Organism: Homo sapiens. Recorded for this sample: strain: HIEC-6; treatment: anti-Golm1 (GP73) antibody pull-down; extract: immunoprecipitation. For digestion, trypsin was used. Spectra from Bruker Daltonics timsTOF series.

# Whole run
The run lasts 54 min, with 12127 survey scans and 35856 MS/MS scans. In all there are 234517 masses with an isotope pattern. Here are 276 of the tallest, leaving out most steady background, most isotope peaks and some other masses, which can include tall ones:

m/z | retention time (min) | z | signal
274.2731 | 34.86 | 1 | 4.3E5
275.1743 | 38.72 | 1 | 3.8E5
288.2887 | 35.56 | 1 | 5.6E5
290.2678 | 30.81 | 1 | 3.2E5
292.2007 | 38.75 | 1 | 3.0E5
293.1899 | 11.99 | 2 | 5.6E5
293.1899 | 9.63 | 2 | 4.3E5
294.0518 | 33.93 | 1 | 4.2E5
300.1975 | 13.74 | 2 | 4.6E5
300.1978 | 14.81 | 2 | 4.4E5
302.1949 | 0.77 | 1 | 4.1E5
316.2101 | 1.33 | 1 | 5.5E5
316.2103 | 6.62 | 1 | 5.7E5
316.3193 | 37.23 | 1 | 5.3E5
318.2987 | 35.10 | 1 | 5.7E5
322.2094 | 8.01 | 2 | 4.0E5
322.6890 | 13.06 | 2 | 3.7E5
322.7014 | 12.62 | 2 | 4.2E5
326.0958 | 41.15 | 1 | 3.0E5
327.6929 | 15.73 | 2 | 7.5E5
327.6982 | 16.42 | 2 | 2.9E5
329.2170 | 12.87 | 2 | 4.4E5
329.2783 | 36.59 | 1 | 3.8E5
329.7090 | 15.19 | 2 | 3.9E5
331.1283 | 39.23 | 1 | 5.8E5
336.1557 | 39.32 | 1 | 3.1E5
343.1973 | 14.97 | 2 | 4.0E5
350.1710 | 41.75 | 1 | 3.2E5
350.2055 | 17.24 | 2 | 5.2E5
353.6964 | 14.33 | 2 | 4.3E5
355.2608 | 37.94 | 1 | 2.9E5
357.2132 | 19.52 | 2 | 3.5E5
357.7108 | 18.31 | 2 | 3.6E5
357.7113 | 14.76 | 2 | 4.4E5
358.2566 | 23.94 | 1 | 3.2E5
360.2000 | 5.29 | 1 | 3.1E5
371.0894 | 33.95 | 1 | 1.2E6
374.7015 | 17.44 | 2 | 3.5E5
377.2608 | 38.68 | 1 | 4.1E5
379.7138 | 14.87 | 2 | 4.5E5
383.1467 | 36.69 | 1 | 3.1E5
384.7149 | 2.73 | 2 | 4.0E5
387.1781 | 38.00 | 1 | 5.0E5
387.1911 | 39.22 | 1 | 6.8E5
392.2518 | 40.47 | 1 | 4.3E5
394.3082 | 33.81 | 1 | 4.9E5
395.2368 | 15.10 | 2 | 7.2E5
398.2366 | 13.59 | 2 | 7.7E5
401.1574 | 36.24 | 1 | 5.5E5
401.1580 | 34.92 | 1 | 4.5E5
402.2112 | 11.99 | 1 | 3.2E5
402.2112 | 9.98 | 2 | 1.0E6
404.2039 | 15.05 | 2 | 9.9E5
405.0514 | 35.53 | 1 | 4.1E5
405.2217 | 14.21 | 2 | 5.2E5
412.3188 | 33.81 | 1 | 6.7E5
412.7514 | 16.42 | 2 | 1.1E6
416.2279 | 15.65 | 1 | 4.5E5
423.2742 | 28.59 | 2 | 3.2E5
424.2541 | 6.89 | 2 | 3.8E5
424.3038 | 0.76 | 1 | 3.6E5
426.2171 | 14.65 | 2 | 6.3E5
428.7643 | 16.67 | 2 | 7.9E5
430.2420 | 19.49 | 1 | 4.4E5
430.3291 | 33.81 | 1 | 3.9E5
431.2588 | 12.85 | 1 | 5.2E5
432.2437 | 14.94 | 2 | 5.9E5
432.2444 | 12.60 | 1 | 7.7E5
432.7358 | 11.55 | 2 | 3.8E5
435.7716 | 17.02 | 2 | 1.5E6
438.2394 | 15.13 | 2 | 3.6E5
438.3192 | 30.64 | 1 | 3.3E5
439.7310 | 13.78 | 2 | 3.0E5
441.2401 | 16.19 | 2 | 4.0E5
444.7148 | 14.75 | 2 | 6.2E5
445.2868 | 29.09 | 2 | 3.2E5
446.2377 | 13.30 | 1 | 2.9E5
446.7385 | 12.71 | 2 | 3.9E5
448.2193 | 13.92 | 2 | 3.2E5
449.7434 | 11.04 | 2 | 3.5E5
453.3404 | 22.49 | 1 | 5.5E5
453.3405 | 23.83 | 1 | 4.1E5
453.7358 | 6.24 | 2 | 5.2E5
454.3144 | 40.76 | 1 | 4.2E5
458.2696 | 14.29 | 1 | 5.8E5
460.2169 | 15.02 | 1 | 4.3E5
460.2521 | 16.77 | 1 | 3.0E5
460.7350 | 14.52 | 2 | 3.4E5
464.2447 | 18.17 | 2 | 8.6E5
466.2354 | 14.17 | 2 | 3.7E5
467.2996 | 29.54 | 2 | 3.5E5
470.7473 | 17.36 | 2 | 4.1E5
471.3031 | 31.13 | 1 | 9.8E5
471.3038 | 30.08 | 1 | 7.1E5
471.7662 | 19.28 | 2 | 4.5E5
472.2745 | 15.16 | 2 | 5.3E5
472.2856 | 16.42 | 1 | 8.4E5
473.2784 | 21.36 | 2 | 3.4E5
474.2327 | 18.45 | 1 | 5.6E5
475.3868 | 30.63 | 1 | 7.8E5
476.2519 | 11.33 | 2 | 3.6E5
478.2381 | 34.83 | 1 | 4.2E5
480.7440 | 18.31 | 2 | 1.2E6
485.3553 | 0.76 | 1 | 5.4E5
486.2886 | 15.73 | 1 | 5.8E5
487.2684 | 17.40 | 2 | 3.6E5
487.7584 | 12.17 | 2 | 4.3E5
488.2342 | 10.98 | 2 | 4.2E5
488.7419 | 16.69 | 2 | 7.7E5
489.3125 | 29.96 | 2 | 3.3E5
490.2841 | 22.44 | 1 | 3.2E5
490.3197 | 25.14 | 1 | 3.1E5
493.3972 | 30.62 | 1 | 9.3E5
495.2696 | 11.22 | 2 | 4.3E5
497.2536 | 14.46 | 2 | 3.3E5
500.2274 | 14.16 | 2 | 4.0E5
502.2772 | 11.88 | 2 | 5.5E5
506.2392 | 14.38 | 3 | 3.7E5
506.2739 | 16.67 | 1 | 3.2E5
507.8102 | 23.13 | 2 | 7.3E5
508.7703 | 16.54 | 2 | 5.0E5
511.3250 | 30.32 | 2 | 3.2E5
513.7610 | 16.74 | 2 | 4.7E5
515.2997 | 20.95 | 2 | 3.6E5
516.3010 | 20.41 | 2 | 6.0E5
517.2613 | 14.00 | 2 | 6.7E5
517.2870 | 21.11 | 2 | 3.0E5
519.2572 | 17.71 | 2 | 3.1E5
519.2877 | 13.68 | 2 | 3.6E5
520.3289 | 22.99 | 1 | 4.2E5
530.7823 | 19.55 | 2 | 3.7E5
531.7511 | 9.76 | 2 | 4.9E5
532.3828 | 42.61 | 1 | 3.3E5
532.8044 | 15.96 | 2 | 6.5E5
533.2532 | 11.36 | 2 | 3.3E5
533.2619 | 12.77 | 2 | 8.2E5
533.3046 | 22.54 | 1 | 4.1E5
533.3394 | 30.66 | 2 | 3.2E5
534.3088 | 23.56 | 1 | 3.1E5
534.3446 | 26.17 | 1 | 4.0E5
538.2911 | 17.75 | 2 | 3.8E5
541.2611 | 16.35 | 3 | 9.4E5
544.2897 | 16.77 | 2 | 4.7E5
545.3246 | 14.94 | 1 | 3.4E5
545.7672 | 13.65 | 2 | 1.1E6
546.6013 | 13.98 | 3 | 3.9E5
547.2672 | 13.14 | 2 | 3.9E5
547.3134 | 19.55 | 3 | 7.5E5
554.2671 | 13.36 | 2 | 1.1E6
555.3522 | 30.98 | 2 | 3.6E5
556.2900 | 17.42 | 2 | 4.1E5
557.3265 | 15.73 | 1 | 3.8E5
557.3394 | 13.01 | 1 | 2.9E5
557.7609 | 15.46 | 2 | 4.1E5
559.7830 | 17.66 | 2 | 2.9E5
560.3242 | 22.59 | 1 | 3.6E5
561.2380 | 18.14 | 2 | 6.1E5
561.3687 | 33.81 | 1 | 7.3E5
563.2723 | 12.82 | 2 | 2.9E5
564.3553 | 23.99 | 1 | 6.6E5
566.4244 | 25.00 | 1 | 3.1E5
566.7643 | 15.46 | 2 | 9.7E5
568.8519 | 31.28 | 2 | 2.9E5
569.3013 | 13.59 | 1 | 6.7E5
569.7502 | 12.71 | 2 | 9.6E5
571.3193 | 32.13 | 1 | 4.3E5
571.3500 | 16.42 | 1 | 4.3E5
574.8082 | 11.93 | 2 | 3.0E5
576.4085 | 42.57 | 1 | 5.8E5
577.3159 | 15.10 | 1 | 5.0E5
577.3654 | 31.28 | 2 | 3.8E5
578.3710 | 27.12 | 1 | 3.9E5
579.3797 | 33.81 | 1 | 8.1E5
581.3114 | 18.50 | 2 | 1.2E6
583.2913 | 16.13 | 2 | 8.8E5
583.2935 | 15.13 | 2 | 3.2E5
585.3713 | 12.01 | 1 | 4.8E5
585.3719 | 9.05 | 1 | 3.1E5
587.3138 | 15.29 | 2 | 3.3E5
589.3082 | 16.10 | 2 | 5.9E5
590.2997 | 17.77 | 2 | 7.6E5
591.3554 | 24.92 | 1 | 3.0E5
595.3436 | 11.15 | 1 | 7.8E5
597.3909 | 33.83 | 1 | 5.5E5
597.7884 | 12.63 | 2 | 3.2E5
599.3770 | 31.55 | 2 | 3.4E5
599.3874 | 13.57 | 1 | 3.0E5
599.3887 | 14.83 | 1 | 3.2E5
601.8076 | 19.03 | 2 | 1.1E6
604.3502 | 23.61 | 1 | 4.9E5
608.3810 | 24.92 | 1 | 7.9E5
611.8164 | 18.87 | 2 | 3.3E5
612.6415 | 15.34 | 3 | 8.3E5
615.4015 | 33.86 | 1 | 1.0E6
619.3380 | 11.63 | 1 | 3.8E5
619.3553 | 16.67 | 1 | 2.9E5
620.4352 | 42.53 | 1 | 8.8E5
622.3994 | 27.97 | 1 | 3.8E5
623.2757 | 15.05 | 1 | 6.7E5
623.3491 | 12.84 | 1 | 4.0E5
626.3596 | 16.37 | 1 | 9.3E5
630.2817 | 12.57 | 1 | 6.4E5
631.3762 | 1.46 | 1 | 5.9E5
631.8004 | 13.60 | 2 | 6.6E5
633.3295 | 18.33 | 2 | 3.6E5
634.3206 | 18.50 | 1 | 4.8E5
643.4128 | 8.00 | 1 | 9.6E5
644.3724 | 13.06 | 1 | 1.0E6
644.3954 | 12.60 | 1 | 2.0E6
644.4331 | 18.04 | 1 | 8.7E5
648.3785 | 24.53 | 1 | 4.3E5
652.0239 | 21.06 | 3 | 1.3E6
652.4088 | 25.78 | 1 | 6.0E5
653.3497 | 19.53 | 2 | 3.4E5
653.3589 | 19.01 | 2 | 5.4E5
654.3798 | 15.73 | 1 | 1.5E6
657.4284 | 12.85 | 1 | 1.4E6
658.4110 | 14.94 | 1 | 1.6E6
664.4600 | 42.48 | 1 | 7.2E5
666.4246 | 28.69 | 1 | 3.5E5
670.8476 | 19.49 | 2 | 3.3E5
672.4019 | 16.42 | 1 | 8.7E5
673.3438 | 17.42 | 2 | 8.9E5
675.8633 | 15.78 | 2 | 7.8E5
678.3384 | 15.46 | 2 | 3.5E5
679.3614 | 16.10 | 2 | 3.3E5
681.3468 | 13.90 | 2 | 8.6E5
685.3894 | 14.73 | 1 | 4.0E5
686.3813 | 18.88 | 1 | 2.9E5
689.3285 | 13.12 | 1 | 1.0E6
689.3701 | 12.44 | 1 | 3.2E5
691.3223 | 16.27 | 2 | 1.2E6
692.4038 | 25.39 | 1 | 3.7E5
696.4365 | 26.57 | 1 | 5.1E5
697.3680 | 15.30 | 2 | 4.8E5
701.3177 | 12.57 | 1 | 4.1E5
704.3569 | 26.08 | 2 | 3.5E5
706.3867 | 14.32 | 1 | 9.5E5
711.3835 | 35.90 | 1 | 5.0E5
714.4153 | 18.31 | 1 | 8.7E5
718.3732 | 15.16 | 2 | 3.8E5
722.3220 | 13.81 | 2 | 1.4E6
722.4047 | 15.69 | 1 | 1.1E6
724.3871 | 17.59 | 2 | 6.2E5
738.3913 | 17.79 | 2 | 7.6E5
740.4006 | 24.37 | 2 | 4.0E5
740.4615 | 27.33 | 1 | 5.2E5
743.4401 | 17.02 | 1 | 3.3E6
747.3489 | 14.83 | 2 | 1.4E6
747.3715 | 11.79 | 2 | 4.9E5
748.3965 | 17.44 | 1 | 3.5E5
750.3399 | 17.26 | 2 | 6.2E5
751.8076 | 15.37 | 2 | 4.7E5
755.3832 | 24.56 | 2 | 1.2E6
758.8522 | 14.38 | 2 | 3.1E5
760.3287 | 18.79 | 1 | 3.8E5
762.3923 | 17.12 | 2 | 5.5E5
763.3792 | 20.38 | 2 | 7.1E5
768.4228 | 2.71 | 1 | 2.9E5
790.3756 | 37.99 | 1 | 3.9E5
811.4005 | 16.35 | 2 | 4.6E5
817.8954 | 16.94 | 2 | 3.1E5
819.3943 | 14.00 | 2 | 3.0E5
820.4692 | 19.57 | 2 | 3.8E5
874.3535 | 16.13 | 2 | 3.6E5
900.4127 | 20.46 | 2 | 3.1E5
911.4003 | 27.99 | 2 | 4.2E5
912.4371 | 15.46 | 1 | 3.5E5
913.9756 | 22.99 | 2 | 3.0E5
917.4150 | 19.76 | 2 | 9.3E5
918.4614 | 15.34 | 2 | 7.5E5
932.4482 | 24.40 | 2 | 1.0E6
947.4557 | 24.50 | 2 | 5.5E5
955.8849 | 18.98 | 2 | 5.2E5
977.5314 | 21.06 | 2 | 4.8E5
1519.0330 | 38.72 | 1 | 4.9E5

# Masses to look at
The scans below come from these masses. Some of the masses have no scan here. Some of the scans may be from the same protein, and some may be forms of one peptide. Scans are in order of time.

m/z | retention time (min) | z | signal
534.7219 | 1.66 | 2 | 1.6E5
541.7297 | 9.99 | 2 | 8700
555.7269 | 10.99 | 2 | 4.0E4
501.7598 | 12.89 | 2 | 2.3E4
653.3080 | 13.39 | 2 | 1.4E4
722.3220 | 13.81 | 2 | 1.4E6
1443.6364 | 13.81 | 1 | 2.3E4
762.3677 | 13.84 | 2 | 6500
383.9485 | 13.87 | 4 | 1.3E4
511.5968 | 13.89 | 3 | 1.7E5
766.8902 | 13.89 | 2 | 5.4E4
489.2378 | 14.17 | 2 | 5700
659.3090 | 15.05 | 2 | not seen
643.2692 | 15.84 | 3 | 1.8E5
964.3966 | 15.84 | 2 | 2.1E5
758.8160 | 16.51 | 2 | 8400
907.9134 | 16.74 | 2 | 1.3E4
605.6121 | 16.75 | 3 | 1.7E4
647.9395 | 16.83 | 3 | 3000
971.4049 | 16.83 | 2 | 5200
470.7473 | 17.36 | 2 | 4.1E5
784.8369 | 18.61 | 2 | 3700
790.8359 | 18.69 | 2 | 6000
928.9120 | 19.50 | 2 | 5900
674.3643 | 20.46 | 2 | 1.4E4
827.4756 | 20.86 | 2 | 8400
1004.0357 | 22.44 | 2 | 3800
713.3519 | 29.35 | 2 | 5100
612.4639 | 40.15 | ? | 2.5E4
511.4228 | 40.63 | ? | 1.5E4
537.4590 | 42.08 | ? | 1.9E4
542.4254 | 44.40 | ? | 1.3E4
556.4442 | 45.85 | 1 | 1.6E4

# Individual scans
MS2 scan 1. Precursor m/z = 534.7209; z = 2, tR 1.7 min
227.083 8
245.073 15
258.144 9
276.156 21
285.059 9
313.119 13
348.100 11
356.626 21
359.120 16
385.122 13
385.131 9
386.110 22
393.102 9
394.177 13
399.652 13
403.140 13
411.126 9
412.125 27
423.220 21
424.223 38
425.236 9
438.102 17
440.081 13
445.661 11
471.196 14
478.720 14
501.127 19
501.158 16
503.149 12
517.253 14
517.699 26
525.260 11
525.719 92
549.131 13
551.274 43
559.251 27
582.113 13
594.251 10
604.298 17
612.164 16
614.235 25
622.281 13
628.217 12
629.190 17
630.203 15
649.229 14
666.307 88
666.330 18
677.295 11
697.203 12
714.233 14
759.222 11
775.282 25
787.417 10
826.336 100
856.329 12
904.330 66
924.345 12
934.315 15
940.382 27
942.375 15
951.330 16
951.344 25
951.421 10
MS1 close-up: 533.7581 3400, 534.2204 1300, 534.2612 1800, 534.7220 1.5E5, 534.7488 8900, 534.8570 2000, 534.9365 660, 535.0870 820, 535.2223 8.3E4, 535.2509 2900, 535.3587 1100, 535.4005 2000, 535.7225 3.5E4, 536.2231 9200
Marked peaks:
ion	m/z
y6	826.336
parent-H2O^2	525.719
y5	666.307
b7-H2O	904.330
y4	551.274
y7	940.382
b6-H2O	775.282
b3-NH3	386.110
y3	423.220
y2	276.156
b5-NH3	629.190
b3	403.140
b5-H2O	628.217
y2-H2O	258.144
b3-H2O	385.131
Proposed peptides:
* QNC(+57.02)DQFEK (0.99)

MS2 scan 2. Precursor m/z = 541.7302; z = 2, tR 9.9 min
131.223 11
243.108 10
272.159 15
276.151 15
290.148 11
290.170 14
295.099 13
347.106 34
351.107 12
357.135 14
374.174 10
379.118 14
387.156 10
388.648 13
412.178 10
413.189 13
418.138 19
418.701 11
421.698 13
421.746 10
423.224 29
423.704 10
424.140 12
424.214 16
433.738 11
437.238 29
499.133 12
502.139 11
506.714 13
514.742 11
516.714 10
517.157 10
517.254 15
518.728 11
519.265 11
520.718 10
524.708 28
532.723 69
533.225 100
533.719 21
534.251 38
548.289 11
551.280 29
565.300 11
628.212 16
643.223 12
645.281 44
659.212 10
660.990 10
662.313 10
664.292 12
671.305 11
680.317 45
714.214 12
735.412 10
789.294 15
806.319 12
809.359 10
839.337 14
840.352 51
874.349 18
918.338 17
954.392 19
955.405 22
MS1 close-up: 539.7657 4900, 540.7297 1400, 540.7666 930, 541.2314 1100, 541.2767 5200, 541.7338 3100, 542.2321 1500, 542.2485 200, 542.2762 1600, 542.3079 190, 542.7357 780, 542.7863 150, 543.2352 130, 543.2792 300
Marked peaks: nothing assigned
Proposed peptides: unknown

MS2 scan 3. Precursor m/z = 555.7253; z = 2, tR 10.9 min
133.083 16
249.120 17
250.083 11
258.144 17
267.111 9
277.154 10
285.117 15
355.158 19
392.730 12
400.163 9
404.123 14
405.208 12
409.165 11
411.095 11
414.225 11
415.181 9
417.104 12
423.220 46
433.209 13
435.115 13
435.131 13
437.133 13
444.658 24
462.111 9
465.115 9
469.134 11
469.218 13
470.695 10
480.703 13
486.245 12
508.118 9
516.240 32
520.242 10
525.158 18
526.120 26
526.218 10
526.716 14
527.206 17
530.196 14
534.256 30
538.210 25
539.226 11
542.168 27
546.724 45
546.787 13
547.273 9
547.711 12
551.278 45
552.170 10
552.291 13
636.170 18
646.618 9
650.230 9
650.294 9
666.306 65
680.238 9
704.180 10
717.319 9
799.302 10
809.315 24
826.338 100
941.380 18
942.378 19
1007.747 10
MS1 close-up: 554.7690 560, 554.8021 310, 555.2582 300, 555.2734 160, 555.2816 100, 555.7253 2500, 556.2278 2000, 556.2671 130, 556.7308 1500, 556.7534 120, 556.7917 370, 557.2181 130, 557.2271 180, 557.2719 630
Against scan 1, the neutral mass is about 42.01 Da heavier. Shared peaks include scan 1's y3, y4, y5 and y6.
Marked peaks:
ion	m/z
y6	826.338
y5	666.306
y3	423.220
parent-H2O^2	546.724
y4	551.278
y4-NH3	534.256
b4-H2O	542.168
y6-NH3	809.315
y2-H2O	258.144
b2	285.117
int. C(+57.02)DQ	404.123
y3-H2O	405.208
y7^2	470.695
b2-H2O	267.111
Proposed peptides:
* (+42.01)-QNC(+57.02)DQFEK (0.90)

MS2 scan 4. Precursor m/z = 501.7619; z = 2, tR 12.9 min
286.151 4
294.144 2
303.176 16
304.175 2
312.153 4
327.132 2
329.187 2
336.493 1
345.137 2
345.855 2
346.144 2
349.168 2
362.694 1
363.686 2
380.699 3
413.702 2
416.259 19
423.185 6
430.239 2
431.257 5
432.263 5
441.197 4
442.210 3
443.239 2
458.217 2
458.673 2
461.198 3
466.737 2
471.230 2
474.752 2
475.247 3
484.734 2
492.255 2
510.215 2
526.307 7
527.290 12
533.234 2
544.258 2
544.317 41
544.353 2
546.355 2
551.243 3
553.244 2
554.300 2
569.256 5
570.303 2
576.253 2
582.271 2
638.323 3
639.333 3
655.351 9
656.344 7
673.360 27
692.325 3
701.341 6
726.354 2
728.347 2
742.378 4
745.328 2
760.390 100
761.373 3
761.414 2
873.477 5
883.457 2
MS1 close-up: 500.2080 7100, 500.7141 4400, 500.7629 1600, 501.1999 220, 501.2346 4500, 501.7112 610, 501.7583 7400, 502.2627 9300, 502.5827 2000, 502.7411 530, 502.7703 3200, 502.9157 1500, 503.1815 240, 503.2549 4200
Marked peaks:
ion	m/z
y6	760.390
y4	544.317
y5	673.360
y3	416.259
y2	303.176
y4-NH3	527.290
y5-H2O	655.351
y4-H2O	526.307
y7	873.477
b5-H2O	569.256
b3-H2O	312.153
y6-H2O	742.378
y2-NH3	286.151
b4-H2O	441.197
y6^2	380.699
int. SEQ	345.137
Proposed peptides:
* ELSEQIQR (0.99)

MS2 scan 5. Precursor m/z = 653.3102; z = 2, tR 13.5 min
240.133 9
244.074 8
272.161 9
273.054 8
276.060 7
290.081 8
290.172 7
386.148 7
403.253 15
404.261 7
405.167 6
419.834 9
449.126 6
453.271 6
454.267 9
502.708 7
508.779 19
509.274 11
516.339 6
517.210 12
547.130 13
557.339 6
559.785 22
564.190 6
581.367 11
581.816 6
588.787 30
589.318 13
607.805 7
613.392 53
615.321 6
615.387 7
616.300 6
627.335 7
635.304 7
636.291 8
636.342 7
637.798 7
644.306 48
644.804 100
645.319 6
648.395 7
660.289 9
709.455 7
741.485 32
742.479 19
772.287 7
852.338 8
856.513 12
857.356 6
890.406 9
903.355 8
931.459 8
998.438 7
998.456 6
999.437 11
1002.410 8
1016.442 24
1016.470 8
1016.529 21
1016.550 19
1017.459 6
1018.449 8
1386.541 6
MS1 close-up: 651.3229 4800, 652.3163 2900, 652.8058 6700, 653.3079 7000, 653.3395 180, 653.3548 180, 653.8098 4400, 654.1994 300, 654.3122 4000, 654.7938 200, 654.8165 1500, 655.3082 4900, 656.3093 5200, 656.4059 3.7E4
Marked peaks:
ion	m/z
parent-NH3^2	644.804
y5	613.392
parent-H2O^2	644.306
y6	741.485
y9^2	588.787
b8	1016.442
y8	1016.550
y8^2	508.779
y3	403.253
b4-H2O	547.130
y7	856.513
b8-NH3	999.437
y2-H2O	272.161
int. DKPL	454.267
b2	290.081
b7	903.355
y2	290.172
b8-H2O	998.438
b6-H2O	772.287
int. C(+57.02)C(+57.02)DK	564.190
y4	516.339
Proposed peptides:
* EC(+57.02)C(+57.02)DKPLLE(+14.02)K (0.90)

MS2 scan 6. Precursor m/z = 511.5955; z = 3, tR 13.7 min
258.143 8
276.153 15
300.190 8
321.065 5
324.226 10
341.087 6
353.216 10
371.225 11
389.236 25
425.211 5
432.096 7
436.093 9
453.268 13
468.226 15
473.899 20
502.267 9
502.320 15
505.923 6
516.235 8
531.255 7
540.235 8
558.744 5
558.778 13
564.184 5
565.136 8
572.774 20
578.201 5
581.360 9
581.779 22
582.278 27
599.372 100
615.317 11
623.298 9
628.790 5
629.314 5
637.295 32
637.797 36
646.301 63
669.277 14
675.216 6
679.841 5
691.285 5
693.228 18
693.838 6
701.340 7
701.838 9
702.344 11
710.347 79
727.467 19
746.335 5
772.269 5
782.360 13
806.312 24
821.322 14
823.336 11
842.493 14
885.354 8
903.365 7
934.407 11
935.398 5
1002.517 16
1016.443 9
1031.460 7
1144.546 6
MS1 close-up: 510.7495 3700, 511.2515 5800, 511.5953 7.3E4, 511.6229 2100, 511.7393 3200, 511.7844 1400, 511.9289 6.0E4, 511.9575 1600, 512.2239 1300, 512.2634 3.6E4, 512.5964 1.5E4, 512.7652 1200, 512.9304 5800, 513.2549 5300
Marked peaks:
ion	m/z
y5	599.372
y11^2	710.347
y10^2	646.301
y10-H2O^2 iso1	637.797
y10-H2O^2	637.295
y9^2 iso1	582.278
y3	389.236
b6	806.312
y9^2	581.779
b9^2	572.774
y11^3	473.899
y6	727.467
y8	1002.517
y4	502.320
y2	276.153
y7	842.493
int. PLLE	453.268
b7	934.407
b3	371.225
y11-NH3^2 iso1	702.344
int. PLL	324.226
b3-H2O	353.216
y5-H2O	581.360
y11-NH3^2	701.838
int. C(+57.02)C(+57.02)D	436.093
int. EC(+57.02)C(+57.02)D	565.136
y2-H2O	258.143
y5^2	300.190
b8^2	516.235
b8	1031.460
y11-H2O^2	701.340
b4	531.255
parent-NH3^3	505.923
b9	1144.546
b11^2	693.838
int. C(+57.02)C(+57.02)	321.065
int. KEC(+57.02)C(+57.02)	578.201
b10^2	629.314
int. C(+57.02)C(+57.02)DK	564.184
b5	691.285
Proposed peptides:
* LKEC(+57.02)C(+57.02)DKPLLEK (0.99)

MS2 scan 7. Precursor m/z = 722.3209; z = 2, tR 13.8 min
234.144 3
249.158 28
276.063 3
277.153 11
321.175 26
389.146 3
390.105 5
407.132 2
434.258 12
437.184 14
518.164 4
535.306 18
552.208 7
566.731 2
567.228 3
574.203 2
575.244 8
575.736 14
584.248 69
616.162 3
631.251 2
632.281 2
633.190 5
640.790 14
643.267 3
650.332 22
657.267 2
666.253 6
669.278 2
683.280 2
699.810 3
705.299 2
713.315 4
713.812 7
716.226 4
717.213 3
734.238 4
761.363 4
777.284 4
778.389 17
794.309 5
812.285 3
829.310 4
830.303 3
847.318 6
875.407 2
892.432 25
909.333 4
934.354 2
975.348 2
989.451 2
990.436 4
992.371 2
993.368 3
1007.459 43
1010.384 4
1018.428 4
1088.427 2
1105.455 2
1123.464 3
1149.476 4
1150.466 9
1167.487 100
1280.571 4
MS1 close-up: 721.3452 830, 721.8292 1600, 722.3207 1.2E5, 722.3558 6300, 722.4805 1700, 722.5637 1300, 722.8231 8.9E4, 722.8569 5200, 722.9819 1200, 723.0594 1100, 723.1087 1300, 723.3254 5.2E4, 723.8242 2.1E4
Marked peaks:
ion	m/z
y10	1167.487
y10^2	584.248
y9	1007.459
a2	249.158
y3	321.175
y8	892.432
y6	650.332
y5	535.306
y7	778.389
y10-NH3^2	575.736
y11^2	640.790
b3	437.184
y4	434.258
b2	277.153
y10-NH3	1150.466
y10-H2O^2	575.244
parent-NH3^2	713.812
b4	552.208
b5	666.253
int. C(+57.02)DN	390.105
b6	794.309
y10-H2O	1149.476
y9-NH3	990.436
y7-NH3	761.363
y11	1280.571
b7	909.333
b8	1010.384
parent-H2O^2	713.315
b6-NH3	777.284
int. C(+57.02)DNQ	518.164
int. C(+57.02)D	276.063
b9	1123.464
y2	234.144
int. IC(+57.02)D	389.146
b9-H2O	1105.455
b8-H2O	992.371
y8-NH3	875.407
y11-NH3^2	632.281
y9-H2O	989.451
Proposed peptides:
* YIC(+57.02)DNQDTISSK (0.99)

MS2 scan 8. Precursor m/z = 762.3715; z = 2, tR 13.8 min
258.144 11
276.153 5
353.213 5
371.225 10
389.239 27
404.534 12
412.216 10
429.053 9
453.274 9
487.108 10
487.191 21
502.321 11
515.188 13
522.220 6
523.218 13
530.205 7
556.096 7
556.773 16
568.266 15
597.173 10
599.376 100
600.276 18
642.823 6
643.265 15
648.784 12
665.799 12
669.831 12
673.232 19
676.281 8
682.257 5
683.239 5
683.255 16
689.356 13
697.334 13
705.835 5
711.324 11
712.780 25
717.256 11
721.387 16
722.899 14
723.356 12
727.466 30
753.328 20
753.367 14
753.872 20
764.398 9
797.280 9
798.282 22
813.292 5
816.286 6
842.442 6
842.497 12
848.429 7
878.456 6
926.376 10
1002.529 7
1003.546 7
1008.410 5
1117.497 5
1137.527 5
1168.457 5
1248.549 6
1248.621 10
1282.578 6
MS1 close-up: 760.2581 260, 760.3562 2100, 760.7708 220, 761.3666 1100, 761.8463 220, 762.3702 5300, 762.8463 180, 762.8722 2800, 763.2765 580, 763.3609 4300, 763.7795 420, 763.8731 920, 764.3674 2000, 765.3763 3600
Against scan 6, the neutral mass is about 9.04 Da lighter. Shared peaks include that scan's b3, y2, y3, y4, y5, y6, y7 and y8. Shifted by that mass, divided by the ion's charge: that scan's b4 to 522.220, b5 to 682.257, b6 to 797.280, b9^2 to 568.266, y11^2 to 705.835.
Marked peaks:
ion	m/z
y5	599.376
y6	727.466
y3	389.239
parent-NH3^2	753.872
b9^2	568.266
parent-H2O^2	753.367
y11-NH3^2	697.334
y7	842.497
y2-H2O	258.144
y4	502.321
b3	371.225
b10	1248.621
b6	797.280
int. PLLE	453.274
y8	1002.529
y10	1282.578
b4	522.220
y11^2	705.835
b3-H2O	353.213
y2	276.153
b5	682.257
b9-H2O	1117.497
Proposed peptides:
* LKEC(+47.98)C(+57.02)DKPLLEK (0.90)

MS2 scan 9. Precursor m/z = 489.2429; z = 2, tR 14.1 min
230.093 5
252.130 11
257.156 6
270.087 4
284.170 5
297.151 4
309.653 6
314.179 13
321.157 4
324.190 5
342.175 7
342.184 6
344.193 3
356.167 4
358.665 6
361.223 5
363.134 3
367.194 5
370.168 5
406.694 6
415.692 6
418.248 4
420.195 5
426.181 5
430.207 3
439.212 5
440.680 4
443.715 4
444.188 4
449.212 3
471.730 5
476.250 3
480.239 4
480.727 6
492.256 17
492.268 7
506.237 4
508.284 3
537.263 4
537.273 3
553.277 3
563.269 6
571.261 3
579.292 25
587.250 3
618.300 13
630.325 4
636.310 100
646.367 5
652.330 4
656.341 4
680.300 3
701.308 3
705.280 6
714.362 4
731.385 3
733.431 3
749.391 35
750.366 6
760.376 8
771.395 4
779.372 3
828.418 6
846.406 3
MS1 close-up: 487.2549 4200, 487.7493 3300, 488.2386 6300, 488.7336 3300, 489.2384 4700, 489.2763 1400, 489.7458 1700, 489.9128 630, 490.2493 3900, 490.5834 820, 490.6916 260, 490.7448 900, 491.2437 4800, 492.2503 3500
Marked peaks:
ion	m/z
y6	636.310
y7	749.391
y5	579.292
y4	492.256
a4	314.179
y6-H2O	618.300
b4	342.175
y6-H2O^2	309.653
parent-NH3^2	480.727
y2-NH3	257.156
y3	361.223
parent-H2O^2	480.239
y8-NH3	846.406
y3-NH3	344.193
y7-H2O	731.385
int. GSMS	363.134
Proposed peptides:
* GGNLGSMSVR (0.99)

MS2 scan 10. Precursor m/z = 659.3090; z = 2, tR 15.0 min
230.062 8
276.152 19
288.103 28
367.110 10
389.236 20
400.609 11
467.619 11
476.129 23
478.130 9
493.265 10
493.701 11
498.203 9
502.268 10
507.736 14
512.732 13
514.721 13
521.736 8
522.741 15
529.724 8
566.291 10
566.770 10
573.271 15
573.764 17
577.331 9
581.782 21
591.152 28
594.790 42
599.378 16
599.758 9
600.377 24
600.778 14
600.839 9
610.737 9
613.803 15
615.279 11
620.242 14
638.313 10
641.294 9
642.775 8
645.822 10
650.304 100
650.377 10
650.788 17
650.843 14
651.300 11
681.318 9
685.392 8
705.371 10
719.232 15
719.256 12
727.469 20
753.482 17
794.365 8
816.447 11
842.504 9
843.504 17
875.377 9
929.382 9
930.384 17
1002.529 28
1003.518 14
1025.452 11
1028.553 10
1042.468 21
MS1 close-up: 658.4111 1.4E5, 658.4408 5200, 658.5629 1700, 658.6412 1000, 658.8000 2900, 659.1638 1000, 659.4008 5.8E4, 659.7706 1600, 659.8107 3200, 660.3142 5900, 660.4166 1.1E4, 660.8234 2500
Relative to scan 6, this peptide measures about 215.16 Da lighter. The peaks in common include that scan's y2, y3, y5, y6, y7, y8 and y9^2. Shifted by that mass, divided by the ion's charge: that scan's b5 to 476.129 (b3 here), b6 to 591.152 (b4 here), b7 to 719.256 (b5 here), b9 to 929.382 (b7 here), b10^2 to 521.736 (b8^2 here).
Marked peaks:
ion	m/z
parent-H2O^2	650.304
a2	288.103
y8	1002.529
b4	591.152
b3	476.129
y9^2	581.782
b8	1042.468
y3	389.236
y6	727.469
y2	276.152
parent-NH3^2	650.788
y5	599.378
y9-NH3^2	573.271
b8-H2O^2	512.732
b5	719.256
b8-NH3	1025.452
b7	929.382
y7	842.504
b8^2	521.736
Proposed peptides:
* (+26.02)-EC(+57.02)C(+57.02)DKPLLEK (0.85)

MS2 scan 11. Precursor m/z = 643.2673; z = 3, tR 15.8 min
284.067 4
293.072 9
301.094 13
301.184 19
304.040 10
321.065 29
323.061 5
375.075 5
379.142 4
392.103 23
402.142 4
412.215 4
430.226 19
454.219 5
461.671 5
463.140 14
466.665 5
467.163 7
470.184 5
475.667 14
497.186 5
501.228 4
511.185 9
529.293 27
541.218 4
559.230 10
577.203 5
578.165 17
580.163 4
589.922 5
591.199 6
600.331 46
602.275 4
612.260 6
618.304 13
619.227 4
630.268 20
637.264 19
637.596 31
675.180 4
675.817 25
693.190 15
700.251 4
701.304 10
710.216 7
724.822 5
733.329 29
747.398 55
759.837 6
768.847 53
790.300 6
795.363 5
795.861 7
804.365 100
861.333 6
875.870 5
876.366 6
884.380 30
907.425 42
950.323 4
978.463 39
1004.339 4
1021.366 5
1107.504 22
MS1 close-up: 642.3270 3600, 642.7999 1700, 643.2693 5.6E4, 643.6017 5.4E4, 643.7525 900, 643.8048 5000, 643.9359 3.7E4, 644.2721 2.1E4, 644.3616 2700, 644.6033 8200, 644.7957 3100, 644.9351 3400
Marked peaks:
ion	m/z
y15^2	804.365
y7	747.398
y14^2	768.847
y6	600.331
y8	907.425
y9	978.463
parent-NH3^3	637.596
y16^2	884.380
b2	321.065
y13^2	733.329
y5	529.293
y12^2	675.817
b3	392.103
y10	1107.504
y3	301.184
parent-H2O^3	637.264
y4	430.226
b5	578.165
b6	693.190
b8^2	475.667
b4	463.140
y11^2	618.304
a2	293.072
b9^2	511.185
y15-H2O^2 iso1	795.861
y16-NH3^2 iso1	876.366
b10^2	591.199
y14-H2O^2	759.837
y15-H2O^2	795.363
y8^2	454.219
b8-H2O^2	466.665
b9	1021.366
y16-NH3^2	875.870
y13-NH3^2	724.822
y16^3	589.922
b6-H2O	675.180
b7-H2O^2	402.142
int. AC(+57.02)F	379.142
y4-H2O	412.215
b12^2	700.251
b9-NH3	1004.339
b8	950.323
Proposed peptides:
* C(+57.02)C(+57.02)AADDKEAC(+57.02)FAVEGPK (0.99)

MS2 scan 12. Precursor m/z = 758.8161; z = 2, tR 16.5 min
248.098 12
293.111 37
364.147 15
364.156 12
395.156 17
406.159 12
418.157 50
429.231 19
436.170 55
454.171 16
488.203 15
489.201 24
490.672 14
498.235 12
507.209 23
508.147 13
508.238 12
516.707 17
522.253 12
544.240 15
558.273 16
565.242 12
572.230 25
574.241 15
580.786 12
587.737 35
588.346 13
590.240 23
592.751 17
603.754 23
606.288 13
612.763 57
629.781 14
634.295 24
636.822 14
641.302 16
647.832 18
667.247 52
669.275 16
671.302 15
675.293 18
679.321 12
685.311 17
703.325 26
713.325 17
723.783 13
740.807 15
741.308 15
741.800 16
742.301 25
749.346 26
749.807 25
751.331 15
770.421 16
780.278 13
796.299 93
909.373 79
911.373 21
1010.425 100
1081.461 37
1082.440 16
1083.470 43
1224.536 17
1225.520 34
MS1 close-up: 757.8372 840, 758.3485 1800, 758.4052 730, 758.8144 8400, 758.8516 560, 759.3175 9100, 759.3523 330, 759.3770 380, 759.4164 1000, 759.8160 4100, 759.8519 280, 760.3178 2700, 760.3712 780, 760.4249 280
Marked peaks:
ion	m/z
y8	1010.425
y6	796.299
y7	909.373
y10^2	612.763
b3	436.170
y5	667.247
b3-H2O	418.157
y9	1081.461
b2	293.111
b6-H2O	703.325
parent-H2O^2	749.807
b4-H2O	489.201
b5-H2O	590.240
y10-H2O^2	603.754
b4	507.209
int. E(+14.02)ATL	429.231
y10	1224.536
Proposed peptides:
* EYE(+14.02)ATLEEC(+57.02)C(+57.02)AK (0.90)

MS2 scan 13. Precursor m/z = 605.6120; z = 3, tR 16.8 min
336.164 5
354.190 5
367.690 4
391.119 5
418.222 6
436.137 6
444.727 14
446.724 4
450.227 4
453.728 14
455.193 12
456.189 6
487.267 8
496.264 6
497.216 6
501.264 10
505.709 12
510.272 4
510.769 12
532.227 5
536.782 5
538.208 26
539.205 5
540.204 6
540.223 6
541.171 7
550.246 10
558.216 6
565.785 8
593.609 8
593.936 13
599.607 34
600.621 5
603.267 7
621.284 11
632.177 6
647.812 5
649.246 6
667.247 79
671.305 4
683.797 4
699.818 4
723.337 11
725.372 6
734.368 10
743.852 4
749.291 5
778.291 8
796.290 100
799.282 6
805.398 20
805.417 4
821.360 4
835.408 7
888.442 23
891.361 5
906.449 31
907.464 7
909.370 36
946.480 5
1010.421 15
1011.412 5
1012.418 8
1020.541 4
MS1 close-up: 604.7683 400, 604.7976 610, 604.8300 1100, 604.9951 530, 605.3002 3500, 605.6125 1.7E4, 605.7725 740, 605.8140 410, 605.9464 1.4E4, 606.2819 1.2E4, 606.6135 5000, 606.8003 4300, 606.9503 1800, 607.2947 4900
Against scan 12, the neutral mass is about 298.20 Da heavier. The peaks in common include that scan's y5, y6, y7 and y8. Moved by the same mass: that scan's b3 to 734.368 (b6 here), b4 to 805.398 (b7 here).
Marked peaks:
ion	m/z
y6	796.290
y5	667.247
y7	909.370
parent-H2O^3	599.607
b8	906.449
y4	538.208
b8-H2O	888.442
b7	805.398
y8	1010.421
b8^2	453.728
b8-H2O^2	444.727
y7^2	455.193
y8^2	505.709
b6	734.368
b9-H2O^2	501.264
int. KEYE	550.246
y6-H2O	778.291
b10-H2O^2	565.785
y5-H2O	649.246
y7-H2O	891.361
y9-H2O^2	532.227
b6^2	367.690
b9^2	510.272
Proposed peptides:
* LAKEYEATLEEC(+57.02)C(+57.02)AK (0.90)

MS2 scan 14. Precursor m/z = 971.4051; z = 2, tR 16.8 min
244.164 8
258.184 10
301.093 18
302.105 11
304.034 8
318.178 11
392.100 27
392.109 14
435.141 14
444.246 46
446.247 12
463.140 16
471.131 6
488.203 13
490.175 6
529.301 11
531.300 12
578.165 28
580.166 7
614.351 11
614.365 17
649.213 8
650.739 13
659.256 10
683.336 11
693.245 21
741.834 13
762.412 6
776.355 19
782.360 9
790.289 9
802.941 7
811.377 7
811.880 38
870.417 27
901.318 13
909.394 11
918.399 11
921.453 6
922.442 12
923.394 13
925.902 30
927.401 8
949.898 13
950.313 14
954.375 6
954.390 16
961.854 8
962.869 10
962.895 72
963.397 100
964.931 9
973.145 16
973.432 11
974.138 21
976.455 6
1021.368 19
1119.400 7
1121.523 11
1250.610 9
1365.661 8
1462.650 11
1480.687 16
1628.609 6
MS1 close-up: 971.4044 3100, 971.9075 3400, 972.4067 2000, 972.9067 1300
Against scan 11, this peptide measures about 14.02 Da heavier. Shared peaks include scan 11's b3, b4, b5 and b9. Moved by the same mass, divided by the ion's charge: that scan's y4 to 444.246, y6 to 614.351, y8 to 921.453, y10 to 1121.523, y15^2 to 811.377.
Marked peaks:
ion	m/z
parent-NH3^2 iso1	963.397
parent-NH3^2	962.895
y4	444.246
b5	578.165
b9	1021.368
b4	463.140
b3	392.109
y13-NH3	1462.650
int. FAV	318.178
y6	614.351
y10	1121.523
y2	244.164
y15^2	811.377
y8	921.453
Proposed peptides:
* C(+57.02)C(+57.02)AADDKEAC(+57.02)FAVE(+14.02)GPK (0.85)

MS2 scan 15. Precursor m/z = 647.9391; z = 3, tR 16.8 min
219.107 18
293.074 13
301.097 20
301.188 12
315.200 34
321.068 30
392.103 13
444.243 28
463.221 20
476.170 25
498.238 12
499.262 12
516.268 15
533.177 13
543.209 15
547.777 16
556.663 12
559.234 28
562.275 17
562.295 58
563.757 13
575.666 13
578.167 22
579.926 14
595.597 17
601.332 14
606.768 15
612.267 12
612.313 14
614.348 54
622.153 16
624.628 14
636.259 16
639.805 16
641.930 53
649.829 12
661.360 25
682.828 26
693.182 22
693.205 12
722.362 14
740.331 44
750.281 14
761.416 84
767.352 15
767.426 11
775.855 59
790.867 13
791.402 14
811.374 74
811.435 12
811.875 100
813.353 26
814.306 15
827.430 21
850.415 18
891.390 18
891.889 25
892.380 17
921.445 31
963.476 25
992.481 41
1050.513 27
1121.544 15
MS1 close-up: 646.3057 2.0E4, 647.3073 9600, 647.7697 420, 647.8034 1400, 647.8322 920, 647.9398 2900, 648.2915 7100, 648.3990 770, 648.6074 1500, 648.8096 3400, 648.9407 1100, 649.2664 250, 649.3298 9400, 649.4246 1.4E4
The same neutral mass as scan 14, at another charge and at about the same time. The peaks in common include scan 14's b3, b5, y4, y6, y8 and y15^2.
Marked peaks:
ion	m/z
y15^2 iso1	811.875
y7	761.416
y15^2	811.374
y14^2	775.855
y6	614.348
parent-H2O^3	641.930
y13^2	740.331
y9	992.481
y8	921.445
b2	321.068
y4	444.243
y12^2	682.828
y16^2 iso1	891.889
b5	578.167
y16^2	891.390
y14-NH3^2	767.352
a2	293.074
b3	392.103
y3	301.188
Proposed peptides:
* C(+57.02)C(+57.02)AADDKEAC(+57.02)FAVE(+14.02)GPK (0.85)

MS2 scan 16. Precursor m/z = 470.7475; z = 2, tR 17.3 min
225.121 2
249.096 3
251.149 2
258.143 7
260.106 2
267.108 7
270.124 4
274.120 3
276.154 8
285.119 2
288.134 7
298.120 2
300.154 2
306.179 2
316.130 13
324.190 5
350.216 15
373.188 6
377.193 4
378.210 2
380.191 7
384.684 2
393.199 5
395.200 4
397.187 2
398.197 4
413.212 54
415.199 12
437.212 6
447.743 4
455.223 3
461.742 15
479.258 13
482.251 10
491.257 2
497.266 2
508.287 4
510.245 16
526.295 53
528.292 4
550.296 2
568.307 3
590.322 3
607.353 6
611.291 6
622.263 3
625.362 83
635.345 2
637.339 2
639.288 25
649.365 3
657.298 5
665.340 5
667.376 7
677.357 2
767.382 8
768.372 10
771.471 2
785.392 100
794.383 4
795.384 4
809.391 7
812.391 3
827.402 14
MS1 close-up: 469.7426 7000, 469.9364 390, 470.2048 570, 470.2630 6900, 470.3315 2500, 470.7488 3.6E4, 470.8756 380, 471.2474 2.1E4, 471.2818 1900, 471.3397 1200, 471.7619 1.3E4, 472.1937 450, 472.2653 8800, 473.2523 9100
Marked peaks:
ion	m/z
y6	785.392
y5	625.362
y3	413.212
y4	526.295
int. C(+57.02)VLH	510.245
int. VLH	350.216
parent-H2O^2	461.742
int. VLHE	479.258
b2	316.130
b3	415.199
y6-NH3	768.372
y6-H2O	767.382
y2	276.154
a2	288.134
int. LHE	380.191
int. HE	267.108
y2-H2O	258.143
y5-H2O	607.353
int. C(+57.02)VL	373.188
b5	665.340
y6^2	393.199
y4-H2O	508.287
y3-H2O	395.200
b6	794.383
int. HE-H2O	249.096
int. LH	251.149
b2-H2O	298.120
int. C(+57.02)V	260.106
y6-NH3^2	384.684
b3-H2O	397.187
Proposed peptides:
* (+42.01)-LC(+57.02)VLHEK (0.80)

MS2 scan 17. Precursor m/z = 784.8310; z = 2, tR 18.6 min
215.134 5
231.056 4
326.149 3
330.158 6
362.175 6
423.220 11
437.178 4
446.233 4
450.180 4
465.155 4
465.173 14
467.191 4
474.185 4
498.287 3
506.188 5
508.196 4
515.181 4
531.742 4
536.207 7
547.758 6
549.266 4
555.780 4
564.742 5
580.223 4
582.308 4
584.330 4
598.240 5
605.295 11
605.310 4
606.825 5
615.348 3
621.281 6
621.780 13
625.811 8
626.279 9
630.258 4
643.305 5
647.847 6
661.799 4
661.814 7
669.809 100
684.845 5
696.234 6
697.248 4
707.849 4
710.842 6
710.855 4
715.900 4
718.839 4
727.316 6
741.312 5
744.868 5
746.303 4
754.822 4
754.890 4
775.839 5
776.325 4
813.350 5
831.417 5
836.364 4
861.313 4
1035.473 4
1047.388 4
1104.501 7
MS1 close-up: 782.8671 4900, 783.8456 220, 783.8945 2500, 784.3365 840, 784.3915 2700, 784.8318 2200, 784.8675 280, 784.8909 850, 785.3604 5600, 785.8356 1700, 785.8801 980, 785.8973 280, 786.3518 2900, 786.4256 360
Marked peaks: nothing assigned
Proposed peptides: no confident match

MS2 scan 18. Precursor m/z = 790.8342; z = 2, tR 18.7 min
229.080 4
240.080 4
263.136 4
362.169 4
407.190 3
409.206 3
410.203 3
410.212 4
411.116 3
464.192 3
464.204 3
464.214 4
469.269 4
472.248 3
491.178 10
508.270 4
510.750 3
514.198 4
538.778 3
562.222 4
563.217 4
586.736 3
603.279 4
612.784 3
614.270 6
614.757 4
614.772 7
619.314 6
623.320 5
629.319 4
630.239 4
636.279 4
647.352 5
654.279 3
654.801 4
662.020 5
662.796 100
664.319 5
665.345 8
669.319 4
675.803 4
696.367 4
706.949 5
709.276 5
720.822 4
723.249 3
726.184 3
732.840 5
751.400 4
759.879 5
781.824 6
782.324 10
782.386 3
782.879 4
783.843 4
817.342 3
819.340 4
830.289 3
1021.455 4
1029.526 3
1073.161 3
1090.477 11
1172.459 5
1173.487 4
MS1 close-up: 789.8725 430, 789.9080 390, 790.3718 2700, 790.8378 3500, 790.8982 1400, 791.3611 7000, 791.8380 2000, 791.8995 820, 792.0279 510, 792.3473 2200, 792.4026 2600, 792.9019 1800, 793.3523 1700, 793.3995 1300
Marked peaks:
ion	m/z
y11^2	662.796
y9	1090.477
b4	491.178
parent-NH3^2	782.324
y10^2 iso1	614.772
y10^2	614.270
parent-H2O^2	781.824
b10	1172.459
y4	508.270
a2	229.080
int. VFD	362.169
b5	562.222
y6	696.367
b10^2	586.736
y3	409.206
y11-NH3^2	654.279
Proposed peptides:
* (+26.02)-DDPHAC(+57.02)YSTVFDK (0.80)

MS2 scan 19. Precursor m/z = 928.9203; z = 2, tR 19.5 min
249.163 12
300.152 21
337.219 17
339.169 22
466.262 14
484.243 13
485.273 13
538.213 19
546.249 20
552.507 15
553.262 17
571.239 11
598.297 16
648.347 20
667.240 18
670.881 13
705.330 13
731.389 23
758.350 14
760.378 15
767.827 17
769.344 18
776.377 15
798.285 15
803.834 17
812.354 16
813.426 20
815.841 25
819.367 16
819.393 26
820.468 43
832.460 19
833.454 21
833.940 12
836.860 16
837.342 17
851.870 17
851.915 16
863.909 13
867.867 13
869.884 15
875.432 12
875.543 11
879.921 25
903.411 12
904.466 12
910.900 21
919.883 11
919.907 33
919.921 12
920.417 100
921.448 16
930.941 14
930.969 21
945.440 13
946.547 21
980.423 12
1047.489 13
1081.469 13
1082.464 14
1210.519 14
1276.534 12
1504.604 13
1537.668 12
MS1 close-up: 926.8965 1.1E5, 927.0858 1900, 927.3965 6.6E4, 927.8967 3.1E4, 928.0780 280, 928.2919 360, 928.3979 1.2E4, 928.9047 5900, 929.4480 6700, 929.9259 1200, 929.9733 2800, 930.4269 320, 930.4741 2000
Marked peaks: nothing assigned
Proposed peptides: no reliable match

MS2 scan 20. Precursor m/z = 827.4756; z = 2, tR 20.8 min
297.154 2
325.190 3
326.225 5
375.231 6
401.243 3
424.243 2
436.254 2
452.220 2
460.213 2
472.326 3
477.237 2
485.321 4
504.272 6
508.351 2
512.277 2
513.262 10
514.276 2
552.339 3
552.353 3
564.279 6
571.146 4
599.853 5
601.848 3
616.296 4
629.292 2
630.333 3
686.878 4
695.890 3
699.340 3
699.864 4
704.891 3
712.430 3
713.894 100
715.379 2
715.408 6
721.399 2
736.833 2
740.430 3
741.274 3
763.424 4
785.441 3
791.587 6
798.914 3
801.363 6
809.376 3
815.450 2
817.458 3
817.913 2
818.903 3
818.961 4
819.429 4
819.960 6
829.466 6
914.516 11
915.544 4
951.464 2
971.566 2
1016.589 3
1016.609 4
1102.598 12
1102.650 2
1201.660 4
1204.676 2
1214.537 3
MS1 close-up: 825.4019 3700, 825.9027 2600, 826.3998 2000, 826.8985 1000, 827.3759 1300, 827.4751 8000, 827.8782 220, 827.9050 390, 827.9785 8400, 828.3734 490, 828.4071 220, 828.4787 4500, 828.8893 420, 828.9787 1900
Marked peaks:
ion	m/z
y13^2	713.894
y10	1102.598
y8	914.516
int. PQVST	513.262
y3	375.231
y4	504.272
y11	1201.660
parent-NH3^2	818.961
y14^2	763.424
y13-H2O^2	704.891
b5	552.353
b7	740.430
a7	712.430
y7	817.458
b4-NH3	436.254
Proposed peptides:
* KVPQVSTPTLVEVSR(+14.02) (0.55)
* KVPQVSTPTLVE(+14.02)VSR (0.30)
Too few site-determining ions to place the modification firmly.

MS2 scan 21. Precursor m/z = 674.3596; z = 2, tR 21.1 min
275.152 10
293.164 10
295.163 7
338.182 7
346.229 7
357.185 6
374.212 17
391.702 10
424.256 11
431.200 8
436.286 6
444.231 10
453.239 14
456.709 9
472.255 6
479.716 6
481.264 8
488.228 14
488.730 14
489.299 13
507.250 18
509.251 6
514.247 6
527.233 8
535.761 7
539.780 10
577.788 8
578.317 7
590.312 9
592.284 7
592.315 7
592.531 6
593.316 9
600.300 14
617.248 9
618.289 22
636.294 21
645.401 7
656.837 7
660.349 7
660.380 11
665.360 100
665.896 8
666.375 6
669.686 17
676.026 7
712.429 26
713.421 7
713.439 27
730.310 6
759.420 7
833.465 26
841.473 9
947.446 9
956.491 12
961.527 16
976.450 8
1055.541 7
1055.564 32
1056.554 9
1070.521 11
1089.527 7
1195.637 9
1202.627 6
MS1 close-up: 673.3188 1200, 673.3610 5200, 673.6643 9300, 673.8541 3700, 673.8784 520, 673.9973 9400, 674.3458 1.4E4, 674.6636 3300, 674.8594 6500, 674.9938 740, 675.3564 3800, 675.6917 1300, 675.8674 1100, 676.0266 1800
Marked peaks:
ion	m/z
parent-H2O^2	665.360
y9	1055.564
y6	712.429
b5-H2O	618.289
b5	636.294
b4	507.250
b3-H2O	374.212
int. PQNL	453.239
b8^2 iso1	488.730
b8^2	488.228
y8	956.491
b9-H2O	1070.521
b2-H2O	275.152
b2	293.164
y7	841.473
b7^2	431.200
b9-H2O^2	535.761
b10-H2O^2	592.315
b8-NH3^2	479.716
Proposed peptides:
* (+42.01)-HLVDEPQNLIK (0.75)

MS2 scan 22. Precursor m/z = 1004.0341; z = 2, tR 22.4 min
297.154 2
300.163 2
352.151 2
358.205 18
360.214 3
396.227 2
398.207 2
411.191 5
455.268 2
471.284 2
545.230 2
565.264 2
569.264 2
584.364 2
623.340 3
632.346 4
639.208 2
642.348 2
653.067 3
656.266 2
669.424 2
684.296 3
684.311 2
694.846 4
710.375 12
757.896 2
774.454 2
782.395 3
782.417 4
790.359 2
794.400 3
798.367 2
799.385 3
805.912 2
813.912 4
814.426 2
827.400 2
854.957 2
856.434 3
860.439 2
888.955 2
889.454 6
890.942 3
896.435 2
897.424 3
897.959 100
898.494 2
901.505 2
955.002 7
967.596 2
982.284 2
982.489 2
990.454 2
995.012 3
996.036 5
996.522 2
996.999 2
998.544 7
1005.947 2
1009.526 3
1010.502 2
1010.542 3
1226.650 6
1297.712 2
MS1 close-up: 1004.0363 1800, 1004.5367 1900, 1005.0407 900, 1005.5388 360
Marked peaks:
ion	m/z
y17^2	897.959
y3	358.205
b7	710.375
y9	998.544
y17-NH3^2	889.454
y11	1226.650
int. PAQN	411.191
y15^2	813.912
b6	623.340
b10	1009.526
parent-H2O^2	995.012
int. PAQNSA	569.264
y5	584.364
int. PAQ	297.154
y17-H2O^2	888.955
b9	896.435
y8	901.505
y4	471.284
y12	1297.712
Proposed peptides:
* VIPAQNSADLPESTLLPNK (0.99)

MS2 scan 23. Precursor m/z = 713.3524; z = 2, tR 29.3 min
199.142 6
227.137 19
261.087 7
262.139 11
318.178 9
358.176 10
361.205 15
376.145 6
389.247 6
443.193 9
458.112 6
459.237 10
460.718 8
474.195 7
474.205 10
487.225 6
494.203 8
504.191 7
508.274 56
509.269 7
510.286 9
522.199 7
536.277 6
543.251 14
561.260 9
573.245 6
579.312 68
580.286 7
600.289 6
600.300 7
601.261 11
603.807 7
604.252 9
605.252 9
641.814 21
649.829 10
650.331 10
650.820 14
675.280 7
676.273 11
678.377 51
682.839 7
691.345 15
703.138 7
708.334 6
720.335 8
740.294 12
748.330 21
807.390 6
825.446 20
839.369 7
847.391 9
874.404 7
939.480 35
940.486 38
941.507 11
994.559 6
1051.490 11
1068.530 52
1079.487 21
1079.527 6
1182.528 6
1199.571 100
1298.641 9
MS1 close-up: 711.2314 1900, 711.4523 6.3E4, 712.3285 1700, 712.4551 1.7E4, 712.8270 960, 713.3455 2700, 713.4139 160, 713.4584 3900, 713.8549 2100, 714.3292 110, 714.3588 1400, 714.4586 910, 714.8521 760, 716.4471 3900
Marked peaks:
ion	m/z
y10	1199.571
y5	579.312
y4	508.274
y9	1068.530
y6	678.377
y8 iso1	940.486
y8	939.480
b6	748.330
y7	825.446
b2	227.137
y3	361.205
y2	262.139
b5	601.261
y9-NH3	1051.490
b3	358.176
y11^2 iso1	650.331
y11^2	649.829
int. FVA	318.178
b7	847.391
y11	1298.641
a6	720.335
int. ME	261.087
int. MENF	522.199
b4	487.225
a2	199.142
y10^2	600.289
Proposed peptides:
* (+26.02)-TVMENFVAFVDK (0.80)

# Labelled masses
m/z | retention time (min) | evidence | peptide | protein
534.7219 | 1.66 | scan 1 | QNC(+57.02)DQFEK | ALB of Bos taurus, a contaminant
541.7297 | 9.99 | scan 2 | unlabelled | -
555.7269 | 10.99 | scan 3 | (+42.01)-QNC(+57.02)DQFEK | ALB of Bos taurus, a contaminant
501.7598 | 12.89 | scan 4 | ELSEQIQR | EZR
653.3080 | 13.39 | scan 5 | EC(+57.02)C(+57.02)DKPLLE(+14.02)K | ALB of Bos taurus, a contaminant
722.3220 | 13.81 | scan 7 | YIC(+57.02)DNQDTISSK | ALB of Bos taurus, a contaminant
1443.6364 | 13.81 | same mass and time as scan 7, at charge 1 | YIC(+57.02)DNQDTISSK | ALB of Bos taurus, a contaminant
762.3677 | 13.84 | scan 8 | LKEC(+47.98)C(+57.02)DKPLLEK | ALB of Bos taurus, a contaminant
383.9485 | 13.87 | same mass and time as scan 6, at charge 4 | LKEC(+57.02)C(+57.02)DKPLLEK | ALB of Bos taurus, a contaminant
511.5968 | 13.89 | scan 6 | LKEC(+57.02)C(+57.02)DKPLLEK | ALB of Bos taurus, a contaminant
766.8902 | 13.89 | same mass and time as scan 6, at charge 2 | LKEC(+57.02)C(+57.02)DKPLLEK | ALB of Bos taurus, a contaminant
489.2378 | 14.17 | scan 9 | GGNLGSMSVR | GAS2L3
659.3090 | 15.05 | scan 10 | (+26.02)-EC(+57.02)C(+57.02)DKPLLEK | ALB of Bos taurus, a contaminant
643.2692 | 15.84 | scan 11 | C(+57.02)C(+57.02)AADDKEAC(+57.02)FAVEGPK | ALB of Bos taurus, a contaminant
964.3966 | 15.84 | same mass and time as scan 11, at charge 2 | C(+57.02)C(+57.02)AADDKEAC(+57.02)FAVEGPK | ALB of Bos taurus, a contaminant
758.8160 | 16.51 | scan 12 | EYE(+14.02)ATLEEC(+57.02)C(+57.02)AK | ALB of Bos taurus, a contaminant
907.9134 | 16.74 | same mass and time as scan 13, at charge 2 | LAKEYEATLEEC(+57.02)C(+57.02)AK | ALB of Bos taurus, a contaminant
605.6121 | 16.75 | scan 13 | LAKEYEATLEEC(+57.02)C(+57.02)AK | ALB of Bos taurus, a contaminant
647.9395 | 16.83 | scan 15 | C(+57.02)C(+57.02)AADDKEAC(+57.02)FAVE(+14.02)GPK | ALB of Bos taurus, a contaminant
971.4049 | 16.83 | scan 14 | C(+57.02)C(+57.02)AADDKEAC(+57.02)FAVE(+14.02)GPK | ALB of Bos taurus, a contaminant
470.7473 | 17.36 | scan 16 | (+42.01)-LC(+57.02)VLHEK (uncertain) | ALB of Bos taurus, a contaminant, if the peptide is right
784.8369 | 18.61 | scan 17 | unlabelled | -
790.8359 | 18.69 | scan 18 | (+26.02)-DDPHAC(+57.02)YSTVFDK (uncertain) | ALB of Bos taurus, a contaminant, if the peptide is right
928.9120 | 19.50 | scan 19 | unlabelled | -
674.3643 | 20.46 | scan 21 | (+42.01)-HLVDEPQNLIK (uncertain) | ALB of Bos taurus, a contaminant, if the peptide is right
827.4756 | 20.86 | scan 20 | KVPQVSTPTLVEVSR(+14.02) (site uncertain) | ALB of Bos taurus, a contaminant
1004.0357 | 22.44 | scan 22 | VIPAQNSADLPESTLLPNK | GAS2L3
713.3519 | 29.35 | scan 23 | (+26.02)-TVMENFVAFVDK (uncertain) | ALB of Bos taurus, a contaminant, if the peptide is right
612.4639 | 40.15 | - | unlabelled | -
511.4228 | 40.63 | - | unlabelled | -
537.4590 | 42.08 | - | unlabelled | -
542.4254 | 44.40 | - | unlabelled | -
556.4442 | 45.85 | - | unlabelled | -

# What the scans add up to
- Scans 1, 3, 5, 6, 7, 8, 10, 11, 12, 13, 14, 15 and 20: 8 peptides of Albumin (ALB, P02769, Bos taurus), a common contaminant. These scans cover residues 286-309, 372-386, 413-420, 437-451 and 581-597 of its 607 residues. Scans 16, 18, 21 and 23 may belong here too.
- Scans 9 and 22: 2 peptides of GAS2-like protein 3 (GAS2L3, Q86XJ1). These scans cover residues 361-370 and 446-464 of its 694 residues.